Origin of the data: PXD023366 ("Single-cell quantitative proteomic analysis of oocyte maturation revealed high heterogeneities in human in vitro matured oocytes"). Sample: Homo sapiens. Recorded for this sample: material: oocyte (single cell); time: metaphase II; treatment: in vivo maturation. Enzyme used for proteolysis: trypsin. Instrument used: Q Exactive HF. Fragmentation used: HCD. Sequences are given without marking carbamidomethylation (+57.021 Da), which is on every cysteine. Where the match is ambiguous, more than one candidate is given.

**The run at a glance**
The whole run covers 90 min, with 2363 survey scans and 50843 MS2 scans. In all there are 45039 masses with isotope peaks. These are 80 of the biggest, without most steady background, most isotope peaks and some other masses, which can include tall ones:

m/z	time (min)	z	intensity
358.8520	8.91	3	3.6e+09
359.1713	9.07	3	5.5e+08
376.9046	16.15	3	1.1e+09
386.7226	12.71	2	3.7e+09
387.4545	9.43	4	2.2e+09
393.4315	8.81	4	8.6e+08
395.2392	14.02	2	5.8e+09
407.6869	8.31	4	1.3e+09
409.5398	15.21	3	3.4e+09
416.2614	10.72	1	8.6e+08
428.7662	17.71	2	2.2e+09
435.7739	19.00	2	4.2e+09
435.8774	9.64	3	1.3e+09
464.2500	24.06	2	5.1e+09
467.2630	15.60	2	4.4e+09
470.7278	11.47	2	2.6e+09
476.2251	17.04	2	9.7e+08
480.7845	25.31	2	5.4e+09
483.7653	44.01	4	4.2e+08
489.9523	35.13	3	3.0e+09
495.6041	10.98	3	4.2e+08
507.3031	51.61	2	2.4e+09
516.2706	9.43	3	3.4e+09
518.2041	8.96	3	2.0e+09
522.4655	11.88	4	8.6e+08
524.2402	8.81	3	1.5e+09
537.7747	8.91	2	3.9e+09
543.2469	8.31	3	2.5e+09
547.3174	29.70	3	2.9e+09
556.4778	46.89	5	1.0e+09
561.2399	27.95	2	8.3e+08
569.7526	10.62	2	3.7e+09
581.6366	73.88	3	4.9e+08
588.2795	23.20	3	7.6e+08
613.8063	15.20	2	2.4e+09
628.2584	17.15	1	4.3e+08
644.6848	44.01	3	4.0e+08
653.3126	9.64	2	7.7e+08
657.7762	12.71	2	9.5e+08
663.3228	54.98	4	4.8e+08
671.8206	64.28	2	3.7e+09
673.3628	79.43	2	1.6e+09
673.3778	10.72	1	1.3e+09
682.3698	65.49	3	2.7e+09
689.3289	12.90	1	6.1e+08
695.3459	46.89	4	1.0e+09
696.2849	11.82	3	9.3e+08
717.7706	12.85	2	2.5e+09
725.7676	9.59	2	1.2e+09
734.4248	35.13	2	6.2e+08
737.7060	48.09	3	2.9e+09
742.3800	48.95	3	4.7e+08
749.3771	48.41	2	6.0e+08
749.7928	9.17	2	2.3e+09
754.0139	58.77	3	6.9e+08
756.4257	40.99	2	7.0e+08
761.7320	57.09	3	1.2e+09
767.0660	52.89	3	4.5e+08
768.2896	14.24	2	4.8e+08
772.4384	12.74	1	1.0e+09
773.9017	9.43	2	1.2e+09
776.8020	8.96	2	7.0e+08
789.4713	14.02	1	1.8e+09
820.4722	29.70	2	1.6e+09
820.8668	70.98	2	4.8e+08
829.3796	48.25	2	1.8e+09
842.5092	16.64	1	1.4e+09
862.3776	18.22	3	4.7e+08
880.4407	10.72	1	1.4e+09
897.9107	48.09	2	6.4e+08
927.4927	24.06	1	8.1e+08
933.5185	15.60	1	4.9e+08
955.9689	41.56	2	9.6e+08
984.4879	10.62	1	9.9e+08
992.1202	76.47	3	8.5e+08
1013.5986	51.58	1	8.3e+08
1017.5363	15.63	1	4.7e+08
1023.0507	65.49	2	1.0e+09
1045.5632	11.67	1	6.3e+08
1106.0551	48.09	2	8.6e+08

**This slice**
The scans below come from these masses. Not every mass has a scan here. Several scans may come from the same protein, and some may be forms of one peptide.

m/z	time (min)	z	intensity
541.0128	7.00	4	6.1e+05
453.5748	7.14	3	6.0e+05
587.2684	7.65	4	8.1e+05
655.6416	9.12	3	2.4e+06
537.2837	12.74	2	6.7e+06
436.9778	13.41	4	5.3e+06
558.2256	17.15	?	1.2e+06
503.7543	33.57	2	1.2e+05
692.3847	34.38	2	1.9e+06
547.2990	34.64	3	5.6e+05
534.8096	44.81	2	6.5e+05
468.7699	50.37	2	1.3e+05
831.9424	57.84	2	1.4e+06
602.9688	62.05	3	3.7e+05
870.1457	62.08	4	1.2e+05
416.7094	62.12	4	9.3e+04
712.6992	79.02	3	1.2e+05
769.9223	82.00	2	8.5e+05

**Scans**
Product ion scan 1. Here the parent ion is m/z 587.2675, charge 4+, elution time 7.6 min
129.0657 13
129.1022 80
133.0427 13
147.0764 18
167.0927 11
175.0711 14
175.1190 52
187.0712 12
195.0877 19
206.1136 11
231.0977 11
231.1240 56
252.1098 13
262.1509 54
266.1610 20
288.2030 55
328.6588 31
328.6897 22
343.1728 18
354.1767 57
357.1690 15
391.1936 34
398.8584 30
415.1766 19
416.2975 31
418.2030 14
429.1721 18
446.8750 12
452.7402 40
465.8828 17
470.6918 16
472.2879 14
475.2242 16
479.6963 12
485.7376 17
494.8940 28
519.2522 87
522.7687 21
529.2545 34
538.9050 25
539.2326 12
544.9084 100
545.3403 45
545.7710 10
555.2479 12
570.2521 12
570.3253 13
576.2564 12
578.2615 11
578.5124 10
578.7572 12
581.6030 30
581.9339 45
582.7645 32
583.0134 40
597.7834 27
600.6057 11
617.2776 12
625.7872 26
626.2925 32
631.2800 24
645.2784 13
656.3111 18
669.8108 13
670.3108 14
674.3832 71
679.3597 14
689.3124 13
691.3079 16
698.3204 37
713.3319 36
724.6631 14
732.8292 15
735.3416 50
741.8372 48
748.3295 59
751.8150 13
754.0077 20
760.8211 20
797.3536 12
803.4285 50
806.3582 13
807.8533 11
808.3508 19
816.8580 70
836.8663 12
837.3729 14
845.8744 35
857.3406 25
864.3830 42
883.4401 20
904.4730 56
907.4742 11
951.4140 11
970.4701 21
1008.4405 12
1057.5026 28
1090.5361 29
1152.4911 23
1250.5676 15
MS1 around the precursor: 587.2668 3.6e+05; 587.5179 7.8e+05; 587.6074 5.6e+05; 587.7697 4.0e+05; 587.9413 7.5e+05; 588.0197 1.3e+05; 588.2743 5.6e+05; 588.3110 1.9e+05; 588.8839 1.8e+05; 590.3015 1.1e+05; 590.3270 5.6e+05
Match: SSSRGPYESGSGHSSGLGHQESR 99%
Source protein: Hornerin (HRNR, Q86YZ3), a common contaminant
Fragment matches: 175.1190 = y1 +R, 262.1509 = y2 +S, 391.1936 = y3 +E, 519.2522 = y4 +Q, 656.3111 = y5 +H, 328.6588 = y5(2+), 713.3319 = y6 +G, 357.1690 = y6(2+), 883.4401 = y8 +GL, 970.4701 = y9 +S, 485.7376 = y9(2+), 1057.5026 = y10 +S, 529.2545 = y10(2+), 597.7834 = y11(2+) +H, 398.8584 = y11(3+), 626.2925 = y12(2+) +G, 669.8108 = y13(2+) +S, 446.8750 = y13(3+), 698.3204 = y14(2+) +G, 465.8828 = y14(3+), 741.8372 = y15(2+) +S, 494.8940 = y15(3+), 806.3582 = y16(2+) +E, 175.0711 = b2 +SS, 418.2030 = b4 +SR, 475.2242 = b5 +G, 735.3416 = b7 +PY, 864.3830 = b8 +E, 951.4140 = b9 +S, 1008.4405 = b10 +G, 1152.4911 = b12 +SG, 645.2784 = b13(2+) +H, 760.8211 = b16(2+) +SSG, 845.8744 = b18(2+) +LG, 689.3124 = y14-H2O(2+), 732.8292 = y15-H2O(2+), 797.3536 = y16-H2O(2+), 555.2479 = b6-NH3, 539.2326 = b11-H2O(2+), 751.8150 = b16-H2O(2+), 808.3508 = b17-H2O(2+), 836.8663 = b18-H2O(2+), 147.0764 = a2, 582.7645 = precursor-H2O(4+), 583.0134 = precursor-NH3(4+), 167.0927 = int GH-CO, 195.0877 = int GH, 670.3108 = y13(2+) iso1, 837.3729 = b18-H2O(2+) iso1

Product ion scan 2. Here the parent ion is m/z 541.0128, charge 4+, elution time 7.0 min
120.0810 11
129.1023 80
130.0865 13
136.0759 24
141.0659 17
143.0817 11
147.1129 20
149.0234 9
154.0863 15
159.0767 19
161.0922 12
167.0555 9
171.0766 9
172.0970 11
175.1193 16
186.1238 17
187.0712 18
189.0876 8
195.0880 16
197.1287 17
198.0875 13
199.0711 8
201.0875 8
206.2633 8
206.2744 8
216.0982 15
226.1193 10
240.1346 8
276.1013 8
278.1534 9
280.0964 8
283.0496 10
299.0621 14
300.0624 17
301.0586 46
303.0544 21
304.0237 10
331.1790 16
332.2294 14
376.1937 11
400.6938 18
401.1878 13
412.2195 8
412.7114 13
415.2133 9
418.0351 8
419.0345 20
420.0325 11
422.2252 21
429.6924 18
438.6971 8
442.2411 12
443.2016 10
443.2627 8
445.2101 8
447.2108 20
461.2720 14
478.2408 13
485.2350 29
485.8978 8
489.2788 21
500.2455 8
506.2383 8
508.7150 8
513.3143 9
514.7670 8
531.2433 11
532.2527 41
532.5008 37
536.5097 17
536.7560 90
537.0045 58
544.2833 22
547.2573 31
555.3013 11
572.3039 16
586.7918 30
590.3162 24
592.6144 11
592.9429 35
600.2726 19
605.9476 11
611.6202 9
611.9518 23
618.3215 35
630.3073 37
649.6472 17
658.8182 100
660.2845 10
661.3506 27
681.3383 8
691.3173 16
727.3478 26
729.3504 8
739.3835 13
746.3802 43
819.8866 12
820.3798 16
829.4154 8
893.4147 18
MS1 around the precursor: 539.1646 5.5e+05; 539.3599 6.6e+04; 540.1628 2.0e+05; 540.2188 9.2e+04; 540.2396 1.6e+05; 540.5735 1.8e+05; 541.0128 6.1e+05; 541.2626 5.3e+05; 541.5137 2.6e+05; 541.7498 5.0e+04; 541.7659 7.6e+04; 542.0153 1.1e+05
Match: QSLGHGQHGSGSGQSPSPSRGR 99%
Source protein: Hornerin (HRNR, Q86YZ3), a common contaminant
Fragment matches: 175.1193 = y1 +R, 130.0865 = y3(3+) +RG, 422.2252 = y8(2+), 514.7670 = y10(2+) +GQ, 586.7918 = y12(2+) +GS, 630.3073 = y13(2+) +S, 658.8182 = y14(2+) +G, 727.3478 = y15(2+) +H, 485.2350 = y15(3+), 819.8866 = y17(2+) +GQ, 592.6144 = y18(3+) +H, 611.6202 = y19(3+) +G, 216.0982 = b2 +QS, 555.3013 = y5-NH3, 278.1534 = y5-NH3(2+), 739.3835 = y7-NH3, 198.0875 = b2-H2O, 199.0711 = b2-NH3, 506.2383 = b5-NH3, 691.3173 = b7-NH3, 443.2016 = b9-NH3(2+), 536.5097 = precursor-H2O(4+), 536.7560 = precursor-NH3(4+), 537.0045 = precursor-NH3(4+) iso1

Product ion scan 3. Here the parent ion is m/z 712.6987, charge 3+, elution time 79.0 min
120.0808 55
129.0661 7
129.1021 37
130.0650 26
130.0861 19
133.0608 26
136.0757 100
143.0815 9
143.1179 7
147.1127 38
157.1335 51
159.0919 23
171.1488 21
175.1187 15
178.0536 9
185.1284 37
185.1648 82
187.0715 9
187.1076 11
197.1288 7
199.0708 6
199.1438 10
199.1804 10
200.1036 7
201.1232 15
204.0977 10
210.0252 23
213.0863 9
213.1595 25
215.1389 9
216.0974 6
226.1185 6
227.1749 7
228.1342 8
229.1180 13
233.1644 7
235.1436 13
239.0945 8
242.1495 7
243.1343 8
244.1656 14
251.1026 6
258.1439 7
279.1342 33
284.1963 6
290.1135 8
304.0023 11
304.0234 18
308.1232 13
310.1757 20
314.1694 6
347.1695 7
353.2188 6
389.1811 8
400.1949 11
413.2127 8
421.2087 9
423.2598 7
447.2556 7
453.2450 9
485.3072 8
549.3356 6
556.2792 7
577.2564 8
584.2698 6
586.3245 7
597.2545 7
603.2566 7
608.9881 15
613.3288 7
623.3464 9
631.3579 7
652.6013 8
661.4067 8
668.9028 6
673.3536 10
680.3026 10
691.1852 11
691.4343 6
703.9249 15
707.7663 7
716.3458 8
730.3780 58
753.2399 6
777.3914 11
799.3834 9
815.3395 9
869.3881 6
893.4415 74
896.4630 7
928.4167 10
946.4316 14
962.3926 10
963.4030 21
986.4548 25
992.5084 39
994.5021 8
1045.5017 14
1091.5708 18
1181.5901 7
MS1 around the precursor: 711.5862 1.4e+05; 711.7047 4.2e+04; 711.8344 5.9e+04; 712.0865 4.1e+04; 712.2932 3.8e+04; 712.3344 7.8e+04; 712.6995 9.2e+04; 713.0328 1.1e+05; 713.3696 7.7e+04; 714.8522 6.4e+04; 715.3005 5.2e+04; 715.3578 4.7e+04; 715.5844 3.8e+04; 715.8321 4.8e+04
Match: ALESSDLTEVVVYGSYLYK 99%
Source protein: Developmental pluripotency-associated 5 protein (DPPA5, A6NC42)
Fragment matches: 147.1127 = y1 +K, 310.1757 = y2 +Y, 423.2598 = y3 +L, 586.3245 = y4 +Y, 673.3536 = y5 +S, 730.3780 = y6 +G, 893.4415 = y7 +Y, 992.5084 = y8 +V, 1091.5708 = y9 +V, 185.1284 = b2 +AL, 314.1694 = b3 +E, 603.2566 = b6 +SSD, 716.3458 = b7 +L, 946.4316 = b9 +TE, 1045.5017 = b10 +V, 129.1021 = y1-H2O, 130.0861 = y1-NH3, 799.3834 = b8-H2O, 928.4167 = b9-H2O, 157.1335 = a2, 290.1135 = int YGS-H2O, 308.1232 = int YGS, 421.2087 = int GSYL, 136.0757 = Y immonium

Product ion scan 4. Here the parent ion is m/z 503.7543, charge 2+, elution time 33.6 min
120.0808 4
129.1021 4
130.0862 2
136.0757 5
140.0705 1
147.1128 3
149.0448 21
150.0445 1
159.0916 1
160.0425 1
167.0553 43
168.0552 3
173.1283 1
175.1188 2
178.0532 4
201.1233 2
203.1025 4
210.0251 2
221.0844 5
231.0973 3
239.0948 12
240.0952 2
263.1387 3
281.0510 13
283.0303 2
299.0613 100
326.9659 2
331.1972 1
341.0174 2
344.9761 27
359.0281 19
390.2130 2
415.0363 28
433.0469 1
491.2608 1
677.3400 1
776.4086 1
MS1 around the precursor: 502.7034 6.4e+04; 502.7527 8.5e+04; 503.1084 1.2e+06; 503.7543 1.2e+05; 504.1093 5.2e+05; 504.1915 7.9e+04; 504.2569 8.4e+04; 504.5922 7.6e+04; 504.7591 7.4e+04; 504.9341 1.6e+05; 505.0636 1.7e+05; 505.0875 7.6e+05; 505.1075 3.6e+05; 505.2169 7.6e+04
Match: TEVWTWGK 90%
Source protein: Alsin (ALS2, Q96Q42)
Fragment matches: 147.1128 = y1 +K, 390.2130 = y3 +WG, 491.2608 = y4 +T, 677.3400 = y5 +W, 776.4086 = y6 +V, 231.0973 = b2 +TE, 129.1021 = y1-H2O, 130.0862 = y1-NH3, 203.1025 = a2, 159.0916 = W immonium

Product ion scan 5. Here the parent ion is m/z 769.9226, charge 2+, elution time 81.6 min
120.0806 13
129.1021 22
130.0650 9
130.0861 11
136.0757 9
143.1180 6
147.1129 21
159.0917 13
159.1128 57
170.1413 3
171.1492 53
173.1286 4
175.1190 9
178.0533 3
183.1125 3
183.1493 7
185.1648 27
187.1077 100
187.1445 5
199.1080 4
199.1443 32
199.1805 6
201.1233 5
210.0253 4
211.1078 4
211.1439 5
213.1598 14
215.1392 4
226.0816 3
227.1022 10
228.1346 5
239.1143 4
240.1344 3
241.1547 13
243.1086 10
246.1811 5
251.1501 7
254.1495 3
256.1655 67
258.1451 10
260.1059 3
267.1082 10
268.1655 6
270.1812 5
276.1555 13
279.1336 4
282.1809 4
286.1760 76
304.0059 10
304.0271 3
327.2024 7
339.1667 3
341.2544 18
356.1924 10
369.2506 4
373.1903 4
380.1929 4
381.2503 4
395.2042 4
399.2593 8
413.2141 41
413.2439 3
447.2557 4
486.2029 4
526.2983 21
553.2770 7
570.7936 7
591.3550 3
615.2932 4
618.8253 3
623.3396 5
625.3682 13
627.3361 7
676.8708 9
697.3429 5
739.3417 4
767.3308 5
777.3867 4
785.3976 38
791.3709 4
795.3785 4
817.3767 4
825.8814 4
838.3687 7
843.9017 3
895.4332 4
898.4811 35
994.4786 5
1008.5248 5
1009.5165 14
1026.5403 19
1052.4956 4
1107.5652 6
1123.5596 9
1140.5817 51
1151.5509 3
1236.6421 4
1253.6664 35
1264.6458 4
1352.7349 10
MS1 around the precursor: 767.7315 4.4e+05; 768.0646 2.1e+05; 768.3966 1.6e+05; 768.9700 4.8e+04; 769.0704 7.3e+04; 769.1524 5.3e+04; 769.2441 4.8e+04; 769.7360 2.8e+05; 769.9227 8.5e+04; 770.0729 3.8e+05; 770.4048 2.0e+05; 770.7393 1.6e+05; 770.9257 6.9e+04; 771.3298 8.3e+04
Match: none found

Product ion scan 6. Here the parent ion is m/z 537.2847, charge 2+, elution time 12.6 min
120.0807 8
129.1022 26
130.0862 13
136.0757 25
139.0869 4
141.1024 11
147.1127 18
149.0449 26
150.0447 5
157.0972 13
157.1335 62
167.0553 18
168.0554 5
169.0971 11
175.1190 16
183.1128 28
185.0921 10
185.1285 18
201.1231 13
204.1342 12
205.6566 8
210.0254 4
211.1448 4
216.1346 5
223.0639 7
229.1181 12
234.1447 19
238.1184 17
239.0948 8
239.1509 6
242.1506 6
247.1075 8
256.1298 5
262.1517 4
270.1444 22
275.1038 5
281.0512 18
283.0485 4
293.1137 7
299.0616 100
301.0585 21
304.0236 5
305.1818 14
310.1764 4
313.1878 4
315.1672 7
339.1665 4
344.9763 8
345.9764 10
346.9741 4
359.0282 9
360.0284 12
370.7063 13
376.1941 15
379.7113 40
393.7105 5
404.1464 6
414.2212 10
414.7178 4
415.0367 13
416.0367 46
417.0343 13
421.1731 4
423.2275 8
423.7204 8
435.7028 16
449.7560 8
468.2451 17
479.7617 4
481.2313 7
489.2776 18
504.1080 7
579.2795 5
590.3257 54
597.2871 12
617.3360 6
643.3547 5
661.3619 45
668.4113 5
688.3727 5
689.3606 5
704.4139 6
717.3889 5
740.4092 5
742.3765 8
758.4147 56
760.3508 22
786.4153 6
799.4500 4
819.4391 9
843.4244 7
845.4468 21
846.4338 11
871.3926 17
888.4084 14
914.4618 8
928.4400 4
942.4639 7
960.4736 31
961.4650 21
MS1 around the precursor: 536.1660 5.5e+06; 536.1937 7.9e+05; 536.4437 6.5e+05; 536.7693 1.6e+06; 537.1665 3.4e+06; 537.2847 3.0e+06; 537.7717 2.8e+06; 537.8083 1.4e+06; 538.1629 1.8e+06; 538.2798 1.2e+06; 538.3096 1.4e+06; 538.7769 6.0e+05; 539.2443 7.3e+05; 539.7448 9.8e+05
Match: LDSPSRSPSK 90%
Source protein: Phospholipid transfer protein C2CD2L (C2CD2L, O14523)
Fragment matches: 147.1127 = y1 +K, 234.1447 = y2 +S, 661.3619 = y6, 758.4147 = y7 +P, 379.7113 = y7(2+), 845.4468 = y8 +S, 423.2275 = y8(2+), 960.4736 = y9 +D, 229.1181 = b2 +LD, 129.1022 = y1-H2O, 130.0862 = y1-NH3, 216.1346 = y2-H2O, 313.1878 = y3-H2O, 643.3547 = y6-H2O, 740.4092 = y7-H2O, 370.7063 = y7-H2O(2+), 414.2212 = y8-H2O(2+), 414.7178 = y8-NH3(2+), 942.4639 = y9-H2O, 201.1231 = a2

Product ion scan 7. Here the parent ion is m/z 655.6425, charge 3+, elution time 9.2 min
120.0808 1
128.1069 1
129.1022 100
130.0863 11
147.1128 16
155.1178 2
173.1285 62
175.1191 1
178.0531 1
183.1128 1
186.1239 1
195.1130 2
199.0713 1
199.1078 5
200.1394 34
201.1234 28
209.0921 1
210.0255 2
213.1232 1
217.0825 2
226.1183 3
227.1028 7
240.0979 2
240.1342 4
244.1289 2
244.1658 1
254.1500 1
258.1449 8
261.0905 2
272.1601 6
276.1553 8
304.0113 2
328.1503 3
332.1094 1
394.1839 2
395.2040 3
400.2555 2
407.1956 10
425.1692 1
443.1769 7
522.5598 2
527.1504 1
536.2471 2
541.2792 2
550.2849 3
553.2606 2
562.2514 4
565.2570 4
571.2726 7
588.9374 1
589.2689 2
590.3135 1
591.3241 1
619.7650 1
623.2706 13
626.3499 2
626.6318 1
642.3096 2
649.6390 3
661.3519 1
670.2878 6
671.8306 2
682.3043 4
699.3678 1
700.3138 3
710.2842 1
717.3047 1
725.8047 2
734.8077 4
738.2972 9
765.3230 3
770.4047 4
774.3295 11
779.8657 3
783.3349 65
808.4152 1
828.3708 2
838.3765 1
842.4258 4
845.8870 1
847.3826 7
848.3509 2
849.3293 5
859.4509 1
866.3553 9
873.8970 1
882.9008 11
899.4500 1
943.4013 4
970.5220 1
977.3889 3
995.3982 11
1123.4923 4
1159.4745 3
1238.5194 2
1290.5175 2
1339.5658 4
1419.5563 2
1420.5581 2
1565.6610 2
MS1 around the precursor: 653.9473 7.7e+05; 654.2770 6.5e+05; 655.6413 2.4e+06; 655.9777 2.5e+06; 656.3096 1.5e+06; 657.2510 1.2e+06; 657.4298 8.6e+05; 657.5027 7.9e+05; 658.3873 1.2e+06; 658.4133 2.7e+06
Match: SLAKPETDKEQDSEMEK 99%
Source protein: Nuclear autoantigenic sperm protein (NASP, P49321)
Fragment matches: 147.1128 = y1 +K, 276.1553 = y2 +E, 407.1956 = y3 +M, 623.2706 = y5 +SE, 738.2972 = y6 +D, 866.3553 = y7 +Q, 995.3982 = y8 +E, 1123.4923 = y9 +K, 562.2514 = y9(2+), 1238.5194 = y10 +D, 619.7650 = y10(2+), 1339.5658 = y11 +T, 670.2878 = y11(2+), 734.8077 = y12(2+) +E, 1565.6610 = y13 +P, 783.3349 = y13(2+), 847.3826 = y14(2+) +K, 565.2570 = y14(3+), 882.9008 = y15(2+) +A, 588.9374 = y15(3+), 626.6318 = y16(3+) +L, 201.1234 = b2 +SL, 272.1601 = b3 +A, 400.2555 = b4 +K, 626.3499 = b6 +PE, 842.4258 = b8 +TD, 970.5220 = b9 +K, 550.2849 = b10(2+) +E, 671.8306 = b12(2+) +QD, 779.8657 = b14(2+) +SE, 129.1022 = y1-H2O, 130.0863 = y1-NH3, 258.1449 = y2-H2O, 848.3509 = y7-H2O, 849.3293 = y7-NH3, 425.1692 = y7-NH3(2+), 977.3889 = y8-H2O, 725.8047 = y12-H2O(2+), 774.3295 = y13-H2O(2+), 838.3765 = y14-H2O(2+), 873.8970 = y15-H2O(2+), 183.1128 = b2-H2O, 254.1500 = b3-H2O, 541.2792 = b10-H2O(2+), 173.1285 = a2, 244.1658 = a3, 649.6390 = precursor-H2O(3+), 199.0713 = int TD-H2O, 199.1078 = int PE-CO, 200.1394 = int AK, 209.0921 = int PE-H2O, 217.0825 = int TD, 227.1028 = int PE, 244.1289 = int DK, 261.0905 = int EM, 328.1503 = int PET, 332.1094 = int DSE, 443.1769 = int PETD, 571.2726 = int PETDK, 700.3138 = int PETDKE, 589.2689 = y15(3+) iso1

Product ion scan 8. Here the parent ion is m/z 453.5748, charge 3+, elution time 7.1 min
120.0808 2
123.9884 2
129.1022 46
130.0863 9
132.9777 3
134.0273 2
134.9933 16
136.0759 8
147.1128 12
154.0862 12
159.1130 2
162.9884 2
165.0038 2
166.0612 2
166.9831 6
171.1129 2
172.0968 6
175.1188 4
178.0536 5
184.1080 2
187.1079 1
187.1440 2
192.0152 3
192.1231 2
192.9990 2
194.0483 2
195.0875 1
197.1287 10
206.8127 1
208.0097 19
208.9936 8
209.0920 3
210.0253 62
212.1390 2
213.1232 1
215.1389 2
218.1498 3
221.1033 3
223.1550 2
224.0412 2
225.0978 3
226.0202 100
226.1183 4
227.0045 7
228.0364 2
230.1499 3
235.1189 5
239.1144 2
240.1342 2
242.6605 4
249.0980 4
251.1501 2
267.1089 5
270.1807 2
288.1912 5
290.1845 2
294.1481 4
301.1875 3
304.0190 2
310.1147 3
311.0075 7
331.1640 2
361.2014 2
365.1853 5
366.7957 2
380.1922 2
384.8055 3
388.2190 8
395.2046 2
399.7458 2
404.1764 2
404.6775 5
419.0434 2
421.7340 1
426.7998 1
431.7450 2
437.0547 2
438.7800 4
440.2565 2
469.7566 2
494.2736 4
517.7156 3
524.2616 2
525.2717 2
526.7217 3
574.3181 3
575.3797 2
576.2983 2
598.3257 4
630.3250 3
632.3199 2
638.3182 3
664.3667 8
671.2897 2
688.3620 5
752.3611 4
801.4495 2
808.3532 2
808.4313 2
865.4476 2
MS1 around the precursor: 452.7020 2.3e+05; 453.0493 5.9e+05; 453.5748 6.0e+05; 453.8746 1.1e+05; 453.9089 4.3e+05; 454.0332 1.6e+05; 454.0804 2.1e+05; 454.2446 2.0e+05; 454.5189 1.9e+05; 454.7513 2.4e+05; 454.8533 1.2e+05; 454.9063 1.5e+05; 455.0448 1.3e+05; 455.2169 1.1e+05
Match: VKEHINSVSAM[Oxidation]K 90%
Source protein: Cytoplasmic dynein 1 heavy chain 1 (DYNC1H1, Q14204)
Fragment matches: 147.1128 = y1 +K, 294.1481 = y2 +M[Oxidation], 365.1853 = y3 +A, 638.3182 = y6 +SVS, 752.3611 = y7 +N, 865.4476 = y8 +I, 630.3250 = y11(2+) +KEH, 494.2736 = b4, 361.2014 = b6(2+) +IN, 808.4313 = b7 +S, 129.1022 = y1-H2O, 130.0863 = y1-NH3, 230.1499 = y2-CH4SO, 301.1875 = y3-CH4SO, 388.2190 = y4-CH4SO, 574.3181 = y6-CH4SO, 688.3620 = y7-CH4SO, 801.4495 = y8-CH4SO, 598.3257 = y11-CH4SO(2+)

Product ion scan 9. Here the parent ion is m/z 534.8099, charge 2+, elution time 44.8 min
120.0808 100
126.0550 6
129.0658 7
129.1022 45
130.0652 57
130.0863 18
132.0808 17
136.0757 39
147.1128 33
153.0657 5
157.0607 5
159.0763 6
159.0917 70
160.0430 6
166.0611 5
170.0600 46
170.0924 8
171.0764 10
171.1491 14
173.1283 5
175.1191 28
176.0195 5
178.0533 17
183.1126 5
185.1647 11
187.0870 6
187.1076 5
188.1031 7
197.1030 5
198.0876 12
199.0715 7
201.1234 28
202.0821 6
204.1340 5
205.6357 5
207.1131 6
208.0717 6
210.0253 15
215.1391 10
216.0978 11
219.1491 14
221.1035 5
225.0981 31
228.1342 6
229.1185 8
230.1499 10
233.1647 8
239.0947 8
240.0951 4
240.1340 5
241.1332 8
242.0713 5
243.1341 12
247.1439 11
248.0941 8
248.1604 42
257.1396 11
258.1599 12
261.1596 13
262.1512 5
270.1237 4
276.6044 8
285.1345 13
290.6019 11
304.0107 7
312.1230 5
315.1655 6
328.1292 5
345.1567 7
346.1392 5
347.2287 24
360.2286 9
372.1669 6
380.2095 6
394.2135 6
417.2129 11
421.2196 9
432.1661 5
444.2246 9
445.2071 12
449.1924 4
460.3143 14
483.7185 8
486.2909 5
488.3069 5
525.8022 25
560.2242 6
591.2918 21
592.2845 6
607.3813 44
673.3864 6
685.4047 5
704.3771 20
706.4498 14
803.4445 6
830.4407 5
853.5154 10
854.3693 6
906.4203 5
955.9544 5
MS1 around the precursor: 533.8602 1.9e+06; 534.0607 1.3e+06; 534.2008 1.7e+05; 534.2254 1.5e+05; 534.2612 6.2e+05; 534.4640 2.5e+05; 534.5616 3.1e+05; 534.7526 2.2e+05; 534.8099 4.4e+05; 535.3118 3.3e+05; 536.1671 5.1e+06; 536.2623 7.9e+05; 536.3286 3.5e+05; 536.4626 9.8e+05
Match: QSFVFIVTK 99%
Source protein: Phosphopantothenate--cysteine ligase (PPCS, Q9HAB8)
Fragment matches: 147.1128 = y1 +K, 248.1604 = y2 +T, 347.2287 = y3 +V, 460.3143 = y4 +I, 607.3813 = y5 +F, 706.4498 = y6 +V, 853.5154 = y7 +F, 216.0978 = b2 +QS, 129.1022 = y1-H2O, 130.0863 = y1-NH3, 230.1499 = y2-H2O, 198.0876 = b2-H2O, 199.0715 = b2-NH3, 345.1567 = b3-H2O, 346.1392 = b3-NH3, 444.2246 = b4-H2O, 445.2071 = b4-NH3, 591.2918 = b5-H2O, 704.3771 = b6-H2O, 803.4445 = b7-H2O, 188.1031 = a2, 525.8022 = precursor-H2O(2+), 360.2286 = int VFI, 394.2135 = int FVF, 120.0808 = F immonium

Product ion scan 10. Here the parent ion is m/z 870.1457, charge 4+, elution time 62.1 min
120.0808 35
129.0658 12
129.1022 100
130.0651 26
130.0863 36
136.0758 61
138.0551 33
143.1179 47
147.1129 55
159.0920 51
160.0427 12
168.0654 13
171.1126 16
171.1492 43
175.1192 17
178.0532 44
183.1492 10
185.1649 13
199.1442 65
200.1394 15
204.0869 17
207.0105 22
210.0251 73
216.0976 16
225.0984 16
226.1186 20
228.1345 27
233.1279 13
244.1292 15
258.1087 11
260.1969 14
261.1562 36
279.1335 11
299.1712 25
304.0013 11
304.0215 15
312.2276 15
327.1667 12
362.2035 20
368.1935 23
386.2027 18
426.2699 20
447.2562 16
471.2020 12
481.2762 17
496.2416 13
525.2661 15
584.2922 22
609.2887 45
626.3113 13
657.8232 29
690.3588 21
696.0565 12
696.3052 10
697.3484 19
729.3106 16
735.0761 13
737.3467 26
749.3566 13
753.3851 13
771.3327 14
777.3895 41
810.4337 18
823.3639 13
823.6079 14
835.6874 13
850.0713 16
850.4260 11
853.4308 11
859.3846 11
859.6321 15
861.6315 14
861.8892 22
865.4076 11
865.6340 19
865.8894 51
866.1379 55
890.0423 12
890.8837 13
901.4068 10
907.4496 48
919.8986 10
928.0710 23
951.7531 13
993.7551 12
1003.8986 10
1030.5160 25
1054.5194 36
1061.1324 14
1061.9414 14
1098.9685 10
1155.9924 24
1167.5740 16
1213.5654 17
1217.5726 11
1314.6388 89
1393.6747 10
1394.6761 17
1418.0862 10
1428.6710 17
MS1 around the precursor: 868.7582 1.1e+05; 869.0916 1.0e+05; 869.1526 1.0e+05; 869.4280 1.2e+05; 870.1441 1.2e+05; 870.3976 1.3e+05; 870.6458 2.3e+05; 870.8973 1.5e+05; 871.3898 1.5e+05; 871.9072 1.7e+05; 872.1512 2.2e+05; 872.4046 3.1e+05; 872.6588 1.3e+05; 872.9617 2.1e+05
Match: GLQSIFQEQGMAESVHTWQDHGYLATYTNK with a potassium ion in place of a proton (+37.956 Da); the site is not settled 90%
Source protein: Spermine synthase (SMS, P52788)
Fragment matches: 147.1129 = y1 +K, 261.1562 = y2 +N, 362.2035 = y3 +T, 525.2661 = y4 +Y, 626.3113 = y5 +T, 697.3484 = y6 +A, 810.4337 = y7 +L, 1030.5160 = y9 +GY, 1167.5740 = y10 +H, 584.2922 = y10(2+), 993.7551 = y25(3+), 171.1126 = b2 +GL, 299.1712 = b3 +Q, 386.2027 = b4 +S, 890.8837 = b16(2+), 1155.9924 = b20(2+), 835.6874 = b22(3+) +HG, 890.0423 = b23(3+) +Y, 129.1022 = y1-H2O, 130.0863 = y1-NH3, 244.1292 = y2-NH3, 609.2887 = y5-NH3, 368.1935 = b4-H2O, 481.2762 = b5-H2O, 143.1179 = a2, 865.6340 = precursor-H2O(4+), 865.8894 = precursor-NH3(4+), 120.0808 = F immonium, 136.0758 = Y immonium, 159.0920 = W immonium, 866.1379 = precursor-NH3(4+) iso1

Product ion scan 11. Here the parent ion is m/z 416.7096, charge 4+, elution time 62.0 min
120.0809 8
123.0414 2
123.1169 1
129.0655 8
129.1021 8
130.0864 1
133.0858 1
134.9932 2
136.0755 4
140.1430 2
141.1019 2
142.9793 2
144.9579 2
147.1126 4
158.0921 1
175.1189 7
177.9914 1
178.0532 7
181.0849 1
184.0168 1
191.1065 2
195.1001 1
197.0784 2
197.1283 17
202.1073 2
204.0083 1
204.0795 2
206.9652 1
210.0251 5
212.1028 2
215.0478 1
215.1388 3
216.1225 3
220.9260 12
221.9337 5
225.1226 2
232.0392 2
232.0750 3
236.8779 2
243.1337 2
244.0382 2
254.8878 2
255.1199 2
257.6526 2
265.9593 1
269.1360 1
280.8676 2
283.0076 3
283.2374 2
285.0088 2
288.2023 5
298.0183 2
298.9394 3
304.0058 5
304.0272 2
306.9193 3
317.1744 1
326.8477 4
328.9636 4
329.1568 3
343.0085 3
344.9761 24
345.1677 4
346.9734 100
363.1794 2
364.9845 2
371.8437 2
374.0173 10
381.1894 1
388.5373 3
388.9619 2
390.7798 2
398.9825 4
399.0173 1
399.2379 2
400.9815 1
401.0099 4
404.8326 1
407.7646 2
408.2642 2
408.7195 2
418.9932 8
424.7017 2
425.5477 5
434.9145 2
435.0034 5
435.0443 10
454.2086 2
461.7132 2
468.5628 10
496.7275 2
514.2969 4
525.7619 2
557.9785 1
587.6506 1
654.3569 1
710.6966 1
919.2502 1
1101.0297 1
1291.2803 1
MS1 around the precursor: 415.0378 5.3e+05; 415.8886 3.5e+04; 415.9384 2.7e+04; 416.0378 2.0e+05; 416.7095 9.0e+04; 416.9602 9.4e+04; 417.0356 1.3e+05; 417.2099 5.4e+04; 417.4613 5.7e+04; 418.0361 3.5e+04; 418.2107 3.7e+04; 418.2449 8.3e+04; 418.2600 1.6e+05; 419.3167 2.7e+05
Match: EIEELKELLPEIR + an iron(III) ion in place of three protons (+52.911 Da) (site open) 40%; or none of these 60%
Source protein: Nuclear autoantigenic sperm protein (NASP, P49321), if the peptide is right
Fragment matches: 175.1189 = y1 +R, 288.2023 = y2 +I, 514.2969 = y4 +PE, 257.6526 = y4(2+), 461.7132 = y7(2+) +E[Cation:Fe]LL, 525.7619 = y8(2+) +K, 388.5373 = y9(3+) +L, 243.1337 = b2 +EI, 158.0921 = y1-NH3, 399.2379 = y3-H2O, 225.1226 = b2-H2O, 215.1388 = a2

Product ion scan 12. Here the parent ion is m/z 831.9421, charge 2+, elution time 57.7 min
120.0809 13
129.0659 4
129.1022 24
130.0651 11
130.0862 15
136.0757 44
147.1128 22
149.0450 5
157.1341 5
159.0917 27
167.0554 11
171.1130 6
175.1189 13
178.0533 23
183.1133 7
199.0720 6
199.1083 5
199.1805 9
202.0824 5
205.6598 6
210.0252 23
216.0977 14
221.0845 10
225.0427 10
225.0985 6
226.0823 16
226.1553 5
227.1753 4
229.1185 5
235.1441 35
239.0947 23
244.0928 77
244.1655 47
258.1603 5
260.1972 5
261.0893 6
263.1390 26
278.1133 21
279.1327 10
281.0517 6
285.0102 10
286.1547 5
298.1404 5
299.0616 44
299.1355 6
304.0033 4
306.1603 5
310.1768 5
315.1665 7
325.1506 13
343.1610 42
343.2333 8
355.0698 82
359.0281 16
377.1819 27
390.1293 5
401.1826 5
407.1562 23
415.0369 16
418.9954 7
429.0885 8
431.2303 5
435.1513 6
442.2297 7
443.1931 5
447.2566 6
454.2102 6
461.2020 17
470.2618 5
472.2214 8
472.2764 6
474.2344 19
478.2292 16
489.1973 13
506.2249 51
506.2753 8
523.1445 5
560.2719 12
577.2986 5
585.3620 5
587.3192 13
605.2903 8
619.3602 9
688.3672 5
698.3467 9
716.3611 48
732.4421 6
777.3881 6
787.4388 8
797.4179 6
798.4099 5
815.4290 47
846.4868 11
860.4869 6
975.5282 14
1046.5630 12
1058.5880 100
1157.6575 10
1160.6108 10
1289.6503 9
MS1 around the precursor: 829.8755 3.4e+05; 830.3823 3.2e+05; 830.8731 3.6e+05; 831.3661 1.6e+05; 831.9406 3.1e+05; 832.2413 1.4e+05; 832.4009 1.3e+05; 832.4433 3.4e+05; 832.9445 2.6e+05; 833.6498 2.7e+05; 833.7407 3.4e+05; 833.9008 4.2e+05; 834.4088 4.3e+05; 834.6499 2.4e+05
Match: VYNEVPTFQLEVPK 99%
Source protein: DnaJ homolog subfamily C member 13 (DNAJC13, O75165)
Fragment matches: 147.1128 = y1 +K, 244.1655 = y2 +P, 343.2333 = y3 +V, 472.2764 = y4 +E, 585.3620 = y5 +L, 860.4869 = y7 +FQ, 1058.5880 = y9 +PT, 1157.6575 = y10 +V, 263.1390 = b2 +VY, 377.1819 = b3 +N, 506.2249 = b4 +E, 605.2903 = b5 +V, 129.1022 = y1-H2O, 130.0862 = y1-NH3, 226.1553 = y2-H2O, 489.1973 = b4-NH3, 235.1441 = a2, 478.2292 = a4, 577.2986 = a5, 325.1506 = int NEV-H2O, 343.1610 = int NEV, 407.1562 = int YNE, 470.2618 = int QLEV, 474.2344 = int PTFQ, 587.3192 = int PTFQL, 716.3611 = int PTFQLE, 120.0809 = F immonium, 136.0757 = Y immonium

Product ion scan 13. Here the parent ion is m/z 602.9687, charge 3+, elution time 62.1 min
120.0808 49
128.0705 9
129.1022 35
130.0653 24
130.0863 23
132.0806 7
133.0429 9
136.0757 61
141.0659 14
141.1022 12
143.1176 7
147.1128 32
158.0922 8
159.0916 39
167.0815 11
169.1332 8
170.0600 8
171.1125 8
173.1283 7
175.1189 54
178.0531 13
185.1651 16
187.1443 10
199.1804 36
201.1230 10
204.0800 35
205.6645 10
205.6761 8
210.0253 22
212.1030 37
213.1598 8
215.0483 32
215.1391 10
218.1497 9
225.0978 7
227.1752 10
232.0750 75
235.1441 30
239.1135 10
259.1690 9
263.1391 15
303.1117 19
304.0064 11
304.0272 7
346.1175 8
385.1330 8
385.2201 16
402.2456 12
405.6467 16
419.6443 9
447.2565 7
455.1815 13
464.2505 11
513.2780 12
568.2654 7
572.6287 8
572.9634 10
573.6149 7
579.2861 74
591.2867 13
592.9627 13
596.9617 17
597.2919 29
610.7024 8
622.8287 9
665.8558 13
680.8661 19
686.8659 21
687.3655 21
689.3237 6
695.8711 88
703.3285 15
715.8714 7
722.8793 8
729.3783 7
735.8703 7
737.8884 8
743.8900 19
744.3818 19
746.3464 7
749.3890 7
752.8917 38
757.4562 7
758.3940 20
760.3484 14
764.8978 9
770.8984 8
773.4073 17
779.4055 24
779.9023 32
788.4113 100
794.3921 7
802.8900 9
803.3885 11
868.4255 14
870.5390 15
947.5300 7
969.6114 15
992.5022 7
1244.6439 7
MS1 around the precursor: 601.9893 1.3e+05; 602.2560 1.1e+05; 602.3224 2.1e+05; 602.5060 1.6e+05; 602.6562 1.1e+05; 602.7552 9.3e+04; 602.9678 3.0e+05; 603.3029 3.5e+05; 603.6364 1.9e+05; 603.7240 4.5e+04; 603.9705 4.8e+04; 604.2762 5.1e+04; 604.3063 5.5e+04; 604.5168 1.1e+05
Match: unassigned

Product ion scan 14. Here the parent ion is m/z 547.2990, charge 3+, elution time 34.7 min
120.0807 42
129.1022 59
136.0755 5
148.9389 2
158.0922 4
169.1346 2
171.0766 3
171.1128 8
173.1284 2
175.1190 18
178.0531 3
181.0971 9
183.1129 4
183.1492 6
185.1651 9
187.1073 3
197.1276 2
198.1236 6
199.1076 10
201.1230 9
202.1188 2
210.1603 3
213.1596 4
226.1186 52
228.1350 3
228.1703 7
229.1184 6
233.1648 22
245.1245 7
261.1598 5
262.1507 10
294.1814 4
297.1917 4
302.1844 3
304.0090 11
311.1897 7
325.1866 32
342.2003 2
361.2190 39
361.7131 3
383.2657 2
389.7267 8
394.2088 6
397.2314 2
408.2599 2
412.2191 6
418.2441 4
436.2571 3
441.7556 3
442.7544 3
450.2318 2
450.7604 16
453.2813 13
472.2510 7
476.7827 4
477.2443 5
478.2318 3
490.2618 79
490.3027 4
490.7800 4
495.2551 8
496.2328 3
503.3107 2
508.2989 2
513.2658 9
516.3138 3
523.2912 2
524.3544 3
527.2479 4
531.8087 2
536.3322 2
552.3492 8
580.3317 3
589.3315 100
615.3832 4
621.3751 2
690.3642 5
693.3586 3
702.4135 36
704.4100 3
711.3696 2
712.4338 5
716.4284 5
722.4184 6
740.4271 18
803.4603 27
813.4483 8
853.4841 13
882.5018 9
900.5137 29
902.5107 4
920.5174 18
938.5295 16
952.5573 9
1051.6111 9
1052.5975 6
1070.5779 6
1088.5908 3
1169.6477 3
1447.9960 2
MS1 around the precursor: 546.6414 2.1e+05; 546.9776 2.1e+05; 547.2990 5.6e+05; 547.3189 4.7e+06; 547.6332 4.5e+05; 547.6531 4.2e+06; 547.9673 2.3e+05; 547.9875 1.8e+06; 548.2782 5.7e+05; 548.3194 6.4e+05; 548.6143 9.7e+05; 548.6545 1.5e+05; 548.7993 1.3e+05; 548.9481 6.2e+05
Match: FLSDPQVHTVLVER 99%
Source protein: Cytoplasmic dynein 1 heavy chain 1 (DYNC1H1, Q14204)
Fragment matches: 175.1190 = y1 +R, 202.1188 = y3(2+) +VE, 516.3138 = y4 +L, 615.3832 = y5 +V, 716.4284 = y6 +T, 853.4841 = y7 +H, 952.5573 = y8 +V, 476.7827 = y8(2+), 690.3642 = y12(2+), 261.1598 = b2 +FL, 158.0922 = y1-NH3, 418.2441 = y7-H2O(2+), 531.8087 = y9-H2O(2+), 580.3317 = y10-H2O(2+), 233.1648 = a2, 325.1866 = int PQV, 342.2003 = int LVE, 120.0807 = F immonium

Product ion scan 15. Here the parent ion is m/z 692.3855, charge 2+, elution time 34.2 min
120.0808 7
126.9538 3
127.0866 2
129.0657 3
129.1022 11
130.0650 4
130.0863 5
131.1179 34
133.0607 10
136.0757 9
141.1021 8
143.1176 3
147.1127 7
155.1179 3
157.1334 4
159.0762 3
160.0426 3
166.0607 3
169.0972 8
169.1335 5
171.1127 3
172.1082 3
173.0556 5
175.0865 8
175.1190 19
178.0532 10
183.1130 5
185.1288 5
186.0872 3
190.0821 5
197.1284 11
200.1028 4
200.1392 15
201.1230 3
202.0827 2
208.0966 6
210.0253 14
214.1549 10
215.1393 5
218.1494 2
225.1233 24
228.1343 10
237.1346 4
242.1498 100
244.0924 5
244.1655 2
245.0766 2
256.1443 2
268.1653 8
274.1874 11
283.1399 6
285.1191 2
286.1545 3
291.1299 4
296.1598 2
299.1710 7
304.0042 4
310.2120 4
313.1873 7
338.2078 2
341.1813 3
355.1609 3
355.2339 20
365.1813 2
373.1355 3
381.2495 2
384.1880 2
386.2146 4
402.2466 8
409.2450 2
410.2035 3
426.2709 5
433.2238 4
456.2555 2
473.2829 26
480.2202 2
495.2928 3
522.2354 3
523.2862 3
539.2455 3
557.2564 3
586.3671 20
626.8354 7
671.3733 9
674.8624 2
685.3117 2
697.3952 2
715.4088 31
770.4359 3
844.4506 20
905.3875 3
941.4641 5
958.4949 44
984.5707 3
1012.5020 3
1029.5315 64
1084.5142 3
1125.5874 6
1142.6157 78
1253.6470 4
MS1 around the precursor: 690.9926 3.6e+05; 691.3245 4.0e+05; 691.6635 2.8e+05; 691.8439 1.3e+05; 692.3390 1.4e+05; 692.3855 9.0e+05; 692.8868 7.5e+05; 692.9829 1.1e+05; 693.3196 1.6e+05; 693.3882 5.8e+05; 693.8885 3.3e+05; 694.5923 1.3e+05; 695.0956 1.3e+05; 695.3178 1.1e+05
Match: LQLANEEIAQVR 99%
Source protein: Transforming acidic coiled-coil-containing protein 3 (TACC3, Q9Y6A5)
Fragment matches: 175.1190 = y1 +R, 274.1874 = y2 +V, 402.2466 = y3 +Q, 473.2829 = y4 +A, 586.3671 = y5 +I, 715.4088 = y6 +E, 844.4506 = y7 +E, 958.4949 = y8 +N, 1029.5315 = y9 +A, 1142.6157 = y10 +L, 242.1498 = b2 +LQ, 355.2339 = b3 +L, 426.2709 = b4 +A, 456.2555 = y4-NH3, 697.3952 = y6-H2O, 941.4641 = y8-NH3, 1012.5020 = y9-NH3, 1125.5874 = y10-NH3, 1253.6470 = y11-NH3, 626.8354 = y11-H2O(2+), 225.1233 = b2-NH3, 338.2078 = b3-NH3, 409.2450 = b4-NH3, 523.2862 = b5-NH3, 214.1549 = a2, 157.1334 = int LA-CO, 172.1082 = int AQ-CO, 185.1288 = int LA, 186.0872 = int AN, 200.1028 = int AQ, 200.1392 = int QV-CO, 228.1343 = int QV, 244.0924 = int NE, 299.1710 = int LAN, 313.1873 = int QLA, 373.1355 = int NEE

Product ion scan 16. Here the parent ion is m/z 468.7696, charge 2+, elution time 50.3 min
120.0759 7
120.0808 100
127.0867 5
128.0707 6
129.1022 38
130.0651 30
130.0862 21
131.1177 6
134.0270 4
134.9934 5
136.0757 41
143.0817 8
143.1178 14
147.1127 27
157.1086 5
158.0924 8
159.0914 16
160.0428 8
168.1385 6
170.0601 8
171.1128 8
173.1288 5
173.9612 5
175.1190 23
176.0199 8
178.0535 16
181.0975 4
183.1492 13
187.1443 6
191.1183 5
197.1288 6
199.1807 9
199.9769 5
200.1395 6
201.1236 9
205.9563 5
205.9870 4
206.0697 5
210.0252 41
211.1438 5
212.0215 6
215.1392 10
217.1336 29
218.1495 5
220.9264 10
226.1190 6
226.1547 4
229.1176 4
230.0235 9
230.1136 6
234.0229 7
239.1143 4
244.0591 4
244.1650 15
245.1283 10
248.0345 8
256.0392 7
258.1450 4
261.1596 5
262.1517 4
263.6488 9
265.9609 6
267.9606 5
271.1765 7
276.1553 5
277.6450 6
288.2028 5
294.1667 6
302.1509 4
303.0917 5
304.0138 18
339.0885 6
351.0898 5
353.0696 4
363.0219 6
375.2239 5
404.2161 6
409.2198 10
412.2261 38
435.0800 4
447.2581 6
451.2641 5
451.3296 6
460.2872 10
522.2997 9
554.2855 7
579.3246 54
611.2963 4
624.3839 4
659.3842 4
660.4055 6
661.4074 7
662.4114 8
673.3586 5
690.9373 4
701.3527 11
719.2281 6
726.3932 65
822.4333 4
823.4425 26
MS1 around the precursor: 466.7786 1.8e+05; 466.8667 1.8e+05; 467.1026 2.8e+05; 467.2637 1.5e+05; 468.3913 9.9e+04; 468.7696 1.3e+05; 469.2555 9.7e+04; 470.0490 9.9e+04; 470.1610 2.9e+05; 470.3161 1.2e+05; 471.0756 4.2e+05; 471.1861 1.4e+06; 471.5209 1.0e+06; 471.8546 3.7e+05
Match: IPFGIFSR 99%
Source protein: Leucine-rich repeat protein SHOC-2 (SHOC2, Q9UQ13)
Fragment matches: 175.1190 = y1 +R, 262.1517 = y2 +S, 409.2198 = y3 +F, 522.2997 = y4 +I, 579.3246 = y5 +G, 726.3932 = y6 +F, 823.4425 = y7 +P, 412.2261 = y7(2+), 211.1438 = b2 +IP, 157.1086 = y1-H2O, 158.0924 = y1-NH3, 183.1492 = a2, 302.1509 = int PFG, 120.0808 = F immonium

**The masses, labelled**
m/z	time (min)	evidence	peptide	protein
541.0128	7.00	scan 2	QSLGHGQHGSGSGQSPSPSRGR	HRNR, a contaminant
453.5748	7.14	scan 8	VKEHINSVSAM[Oxidation]K	DYNC1H1
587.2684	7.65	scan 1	SSSRGPYESGSGHSSGLGHQESR	HRNR, a contaminant
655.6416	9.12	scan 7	SLAKPETDKEQDSEMEK	NASP
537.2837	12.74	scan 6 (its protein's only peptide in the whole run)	LDSPSRSPSK	C2CD2L (rests on one peptide)
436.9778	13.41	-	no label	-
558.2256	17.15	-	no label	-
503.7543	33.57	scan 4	TEVWTWGK	ALS2
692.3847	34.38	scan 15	LQLANEEIAQVR	TACC3
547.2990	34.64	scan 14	FLSDPQVHTVLVER	DYNC1H1
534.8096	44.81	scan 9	QSFVFIVTK	PPCS
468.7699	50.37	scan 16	IPFGIFSR	SHOC2
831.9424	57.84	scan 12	VYNEVPTFQLEVPK	DNAJC13
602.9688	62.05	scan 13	no label	-
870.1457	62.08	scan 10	GLQSIFQEQGMAESVHTWQDHGYLATYTNK with a potassium ion in place of a proton (+37.956 Da); the site is not settled	SMS
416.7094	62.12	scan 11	EIEELKELLPEIR with an iron(III) ion in place of three protons (+52.911 Da) (unlocalised) (only a guess)	NASP, if the peptide is right
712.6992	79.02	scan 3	ALESSDLTEVVVYGSYLYK	DPPA5
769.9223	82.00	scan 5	no label	-

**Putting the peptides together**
- Scans 1 and 2: 2 peptides of Hornerin (HRNR, Q86YZ3), a common contaminant. These scans cover residues 568-590 and 992-1013 of its 2850 residues.
- Scans 8 and 14: 2 peptides of Cytoplasmic dynein 1 heavy chain 1 (DYNC1H1, Q14204). These scans cover residues 68-81 and 1497-1508 of its 4646 residues.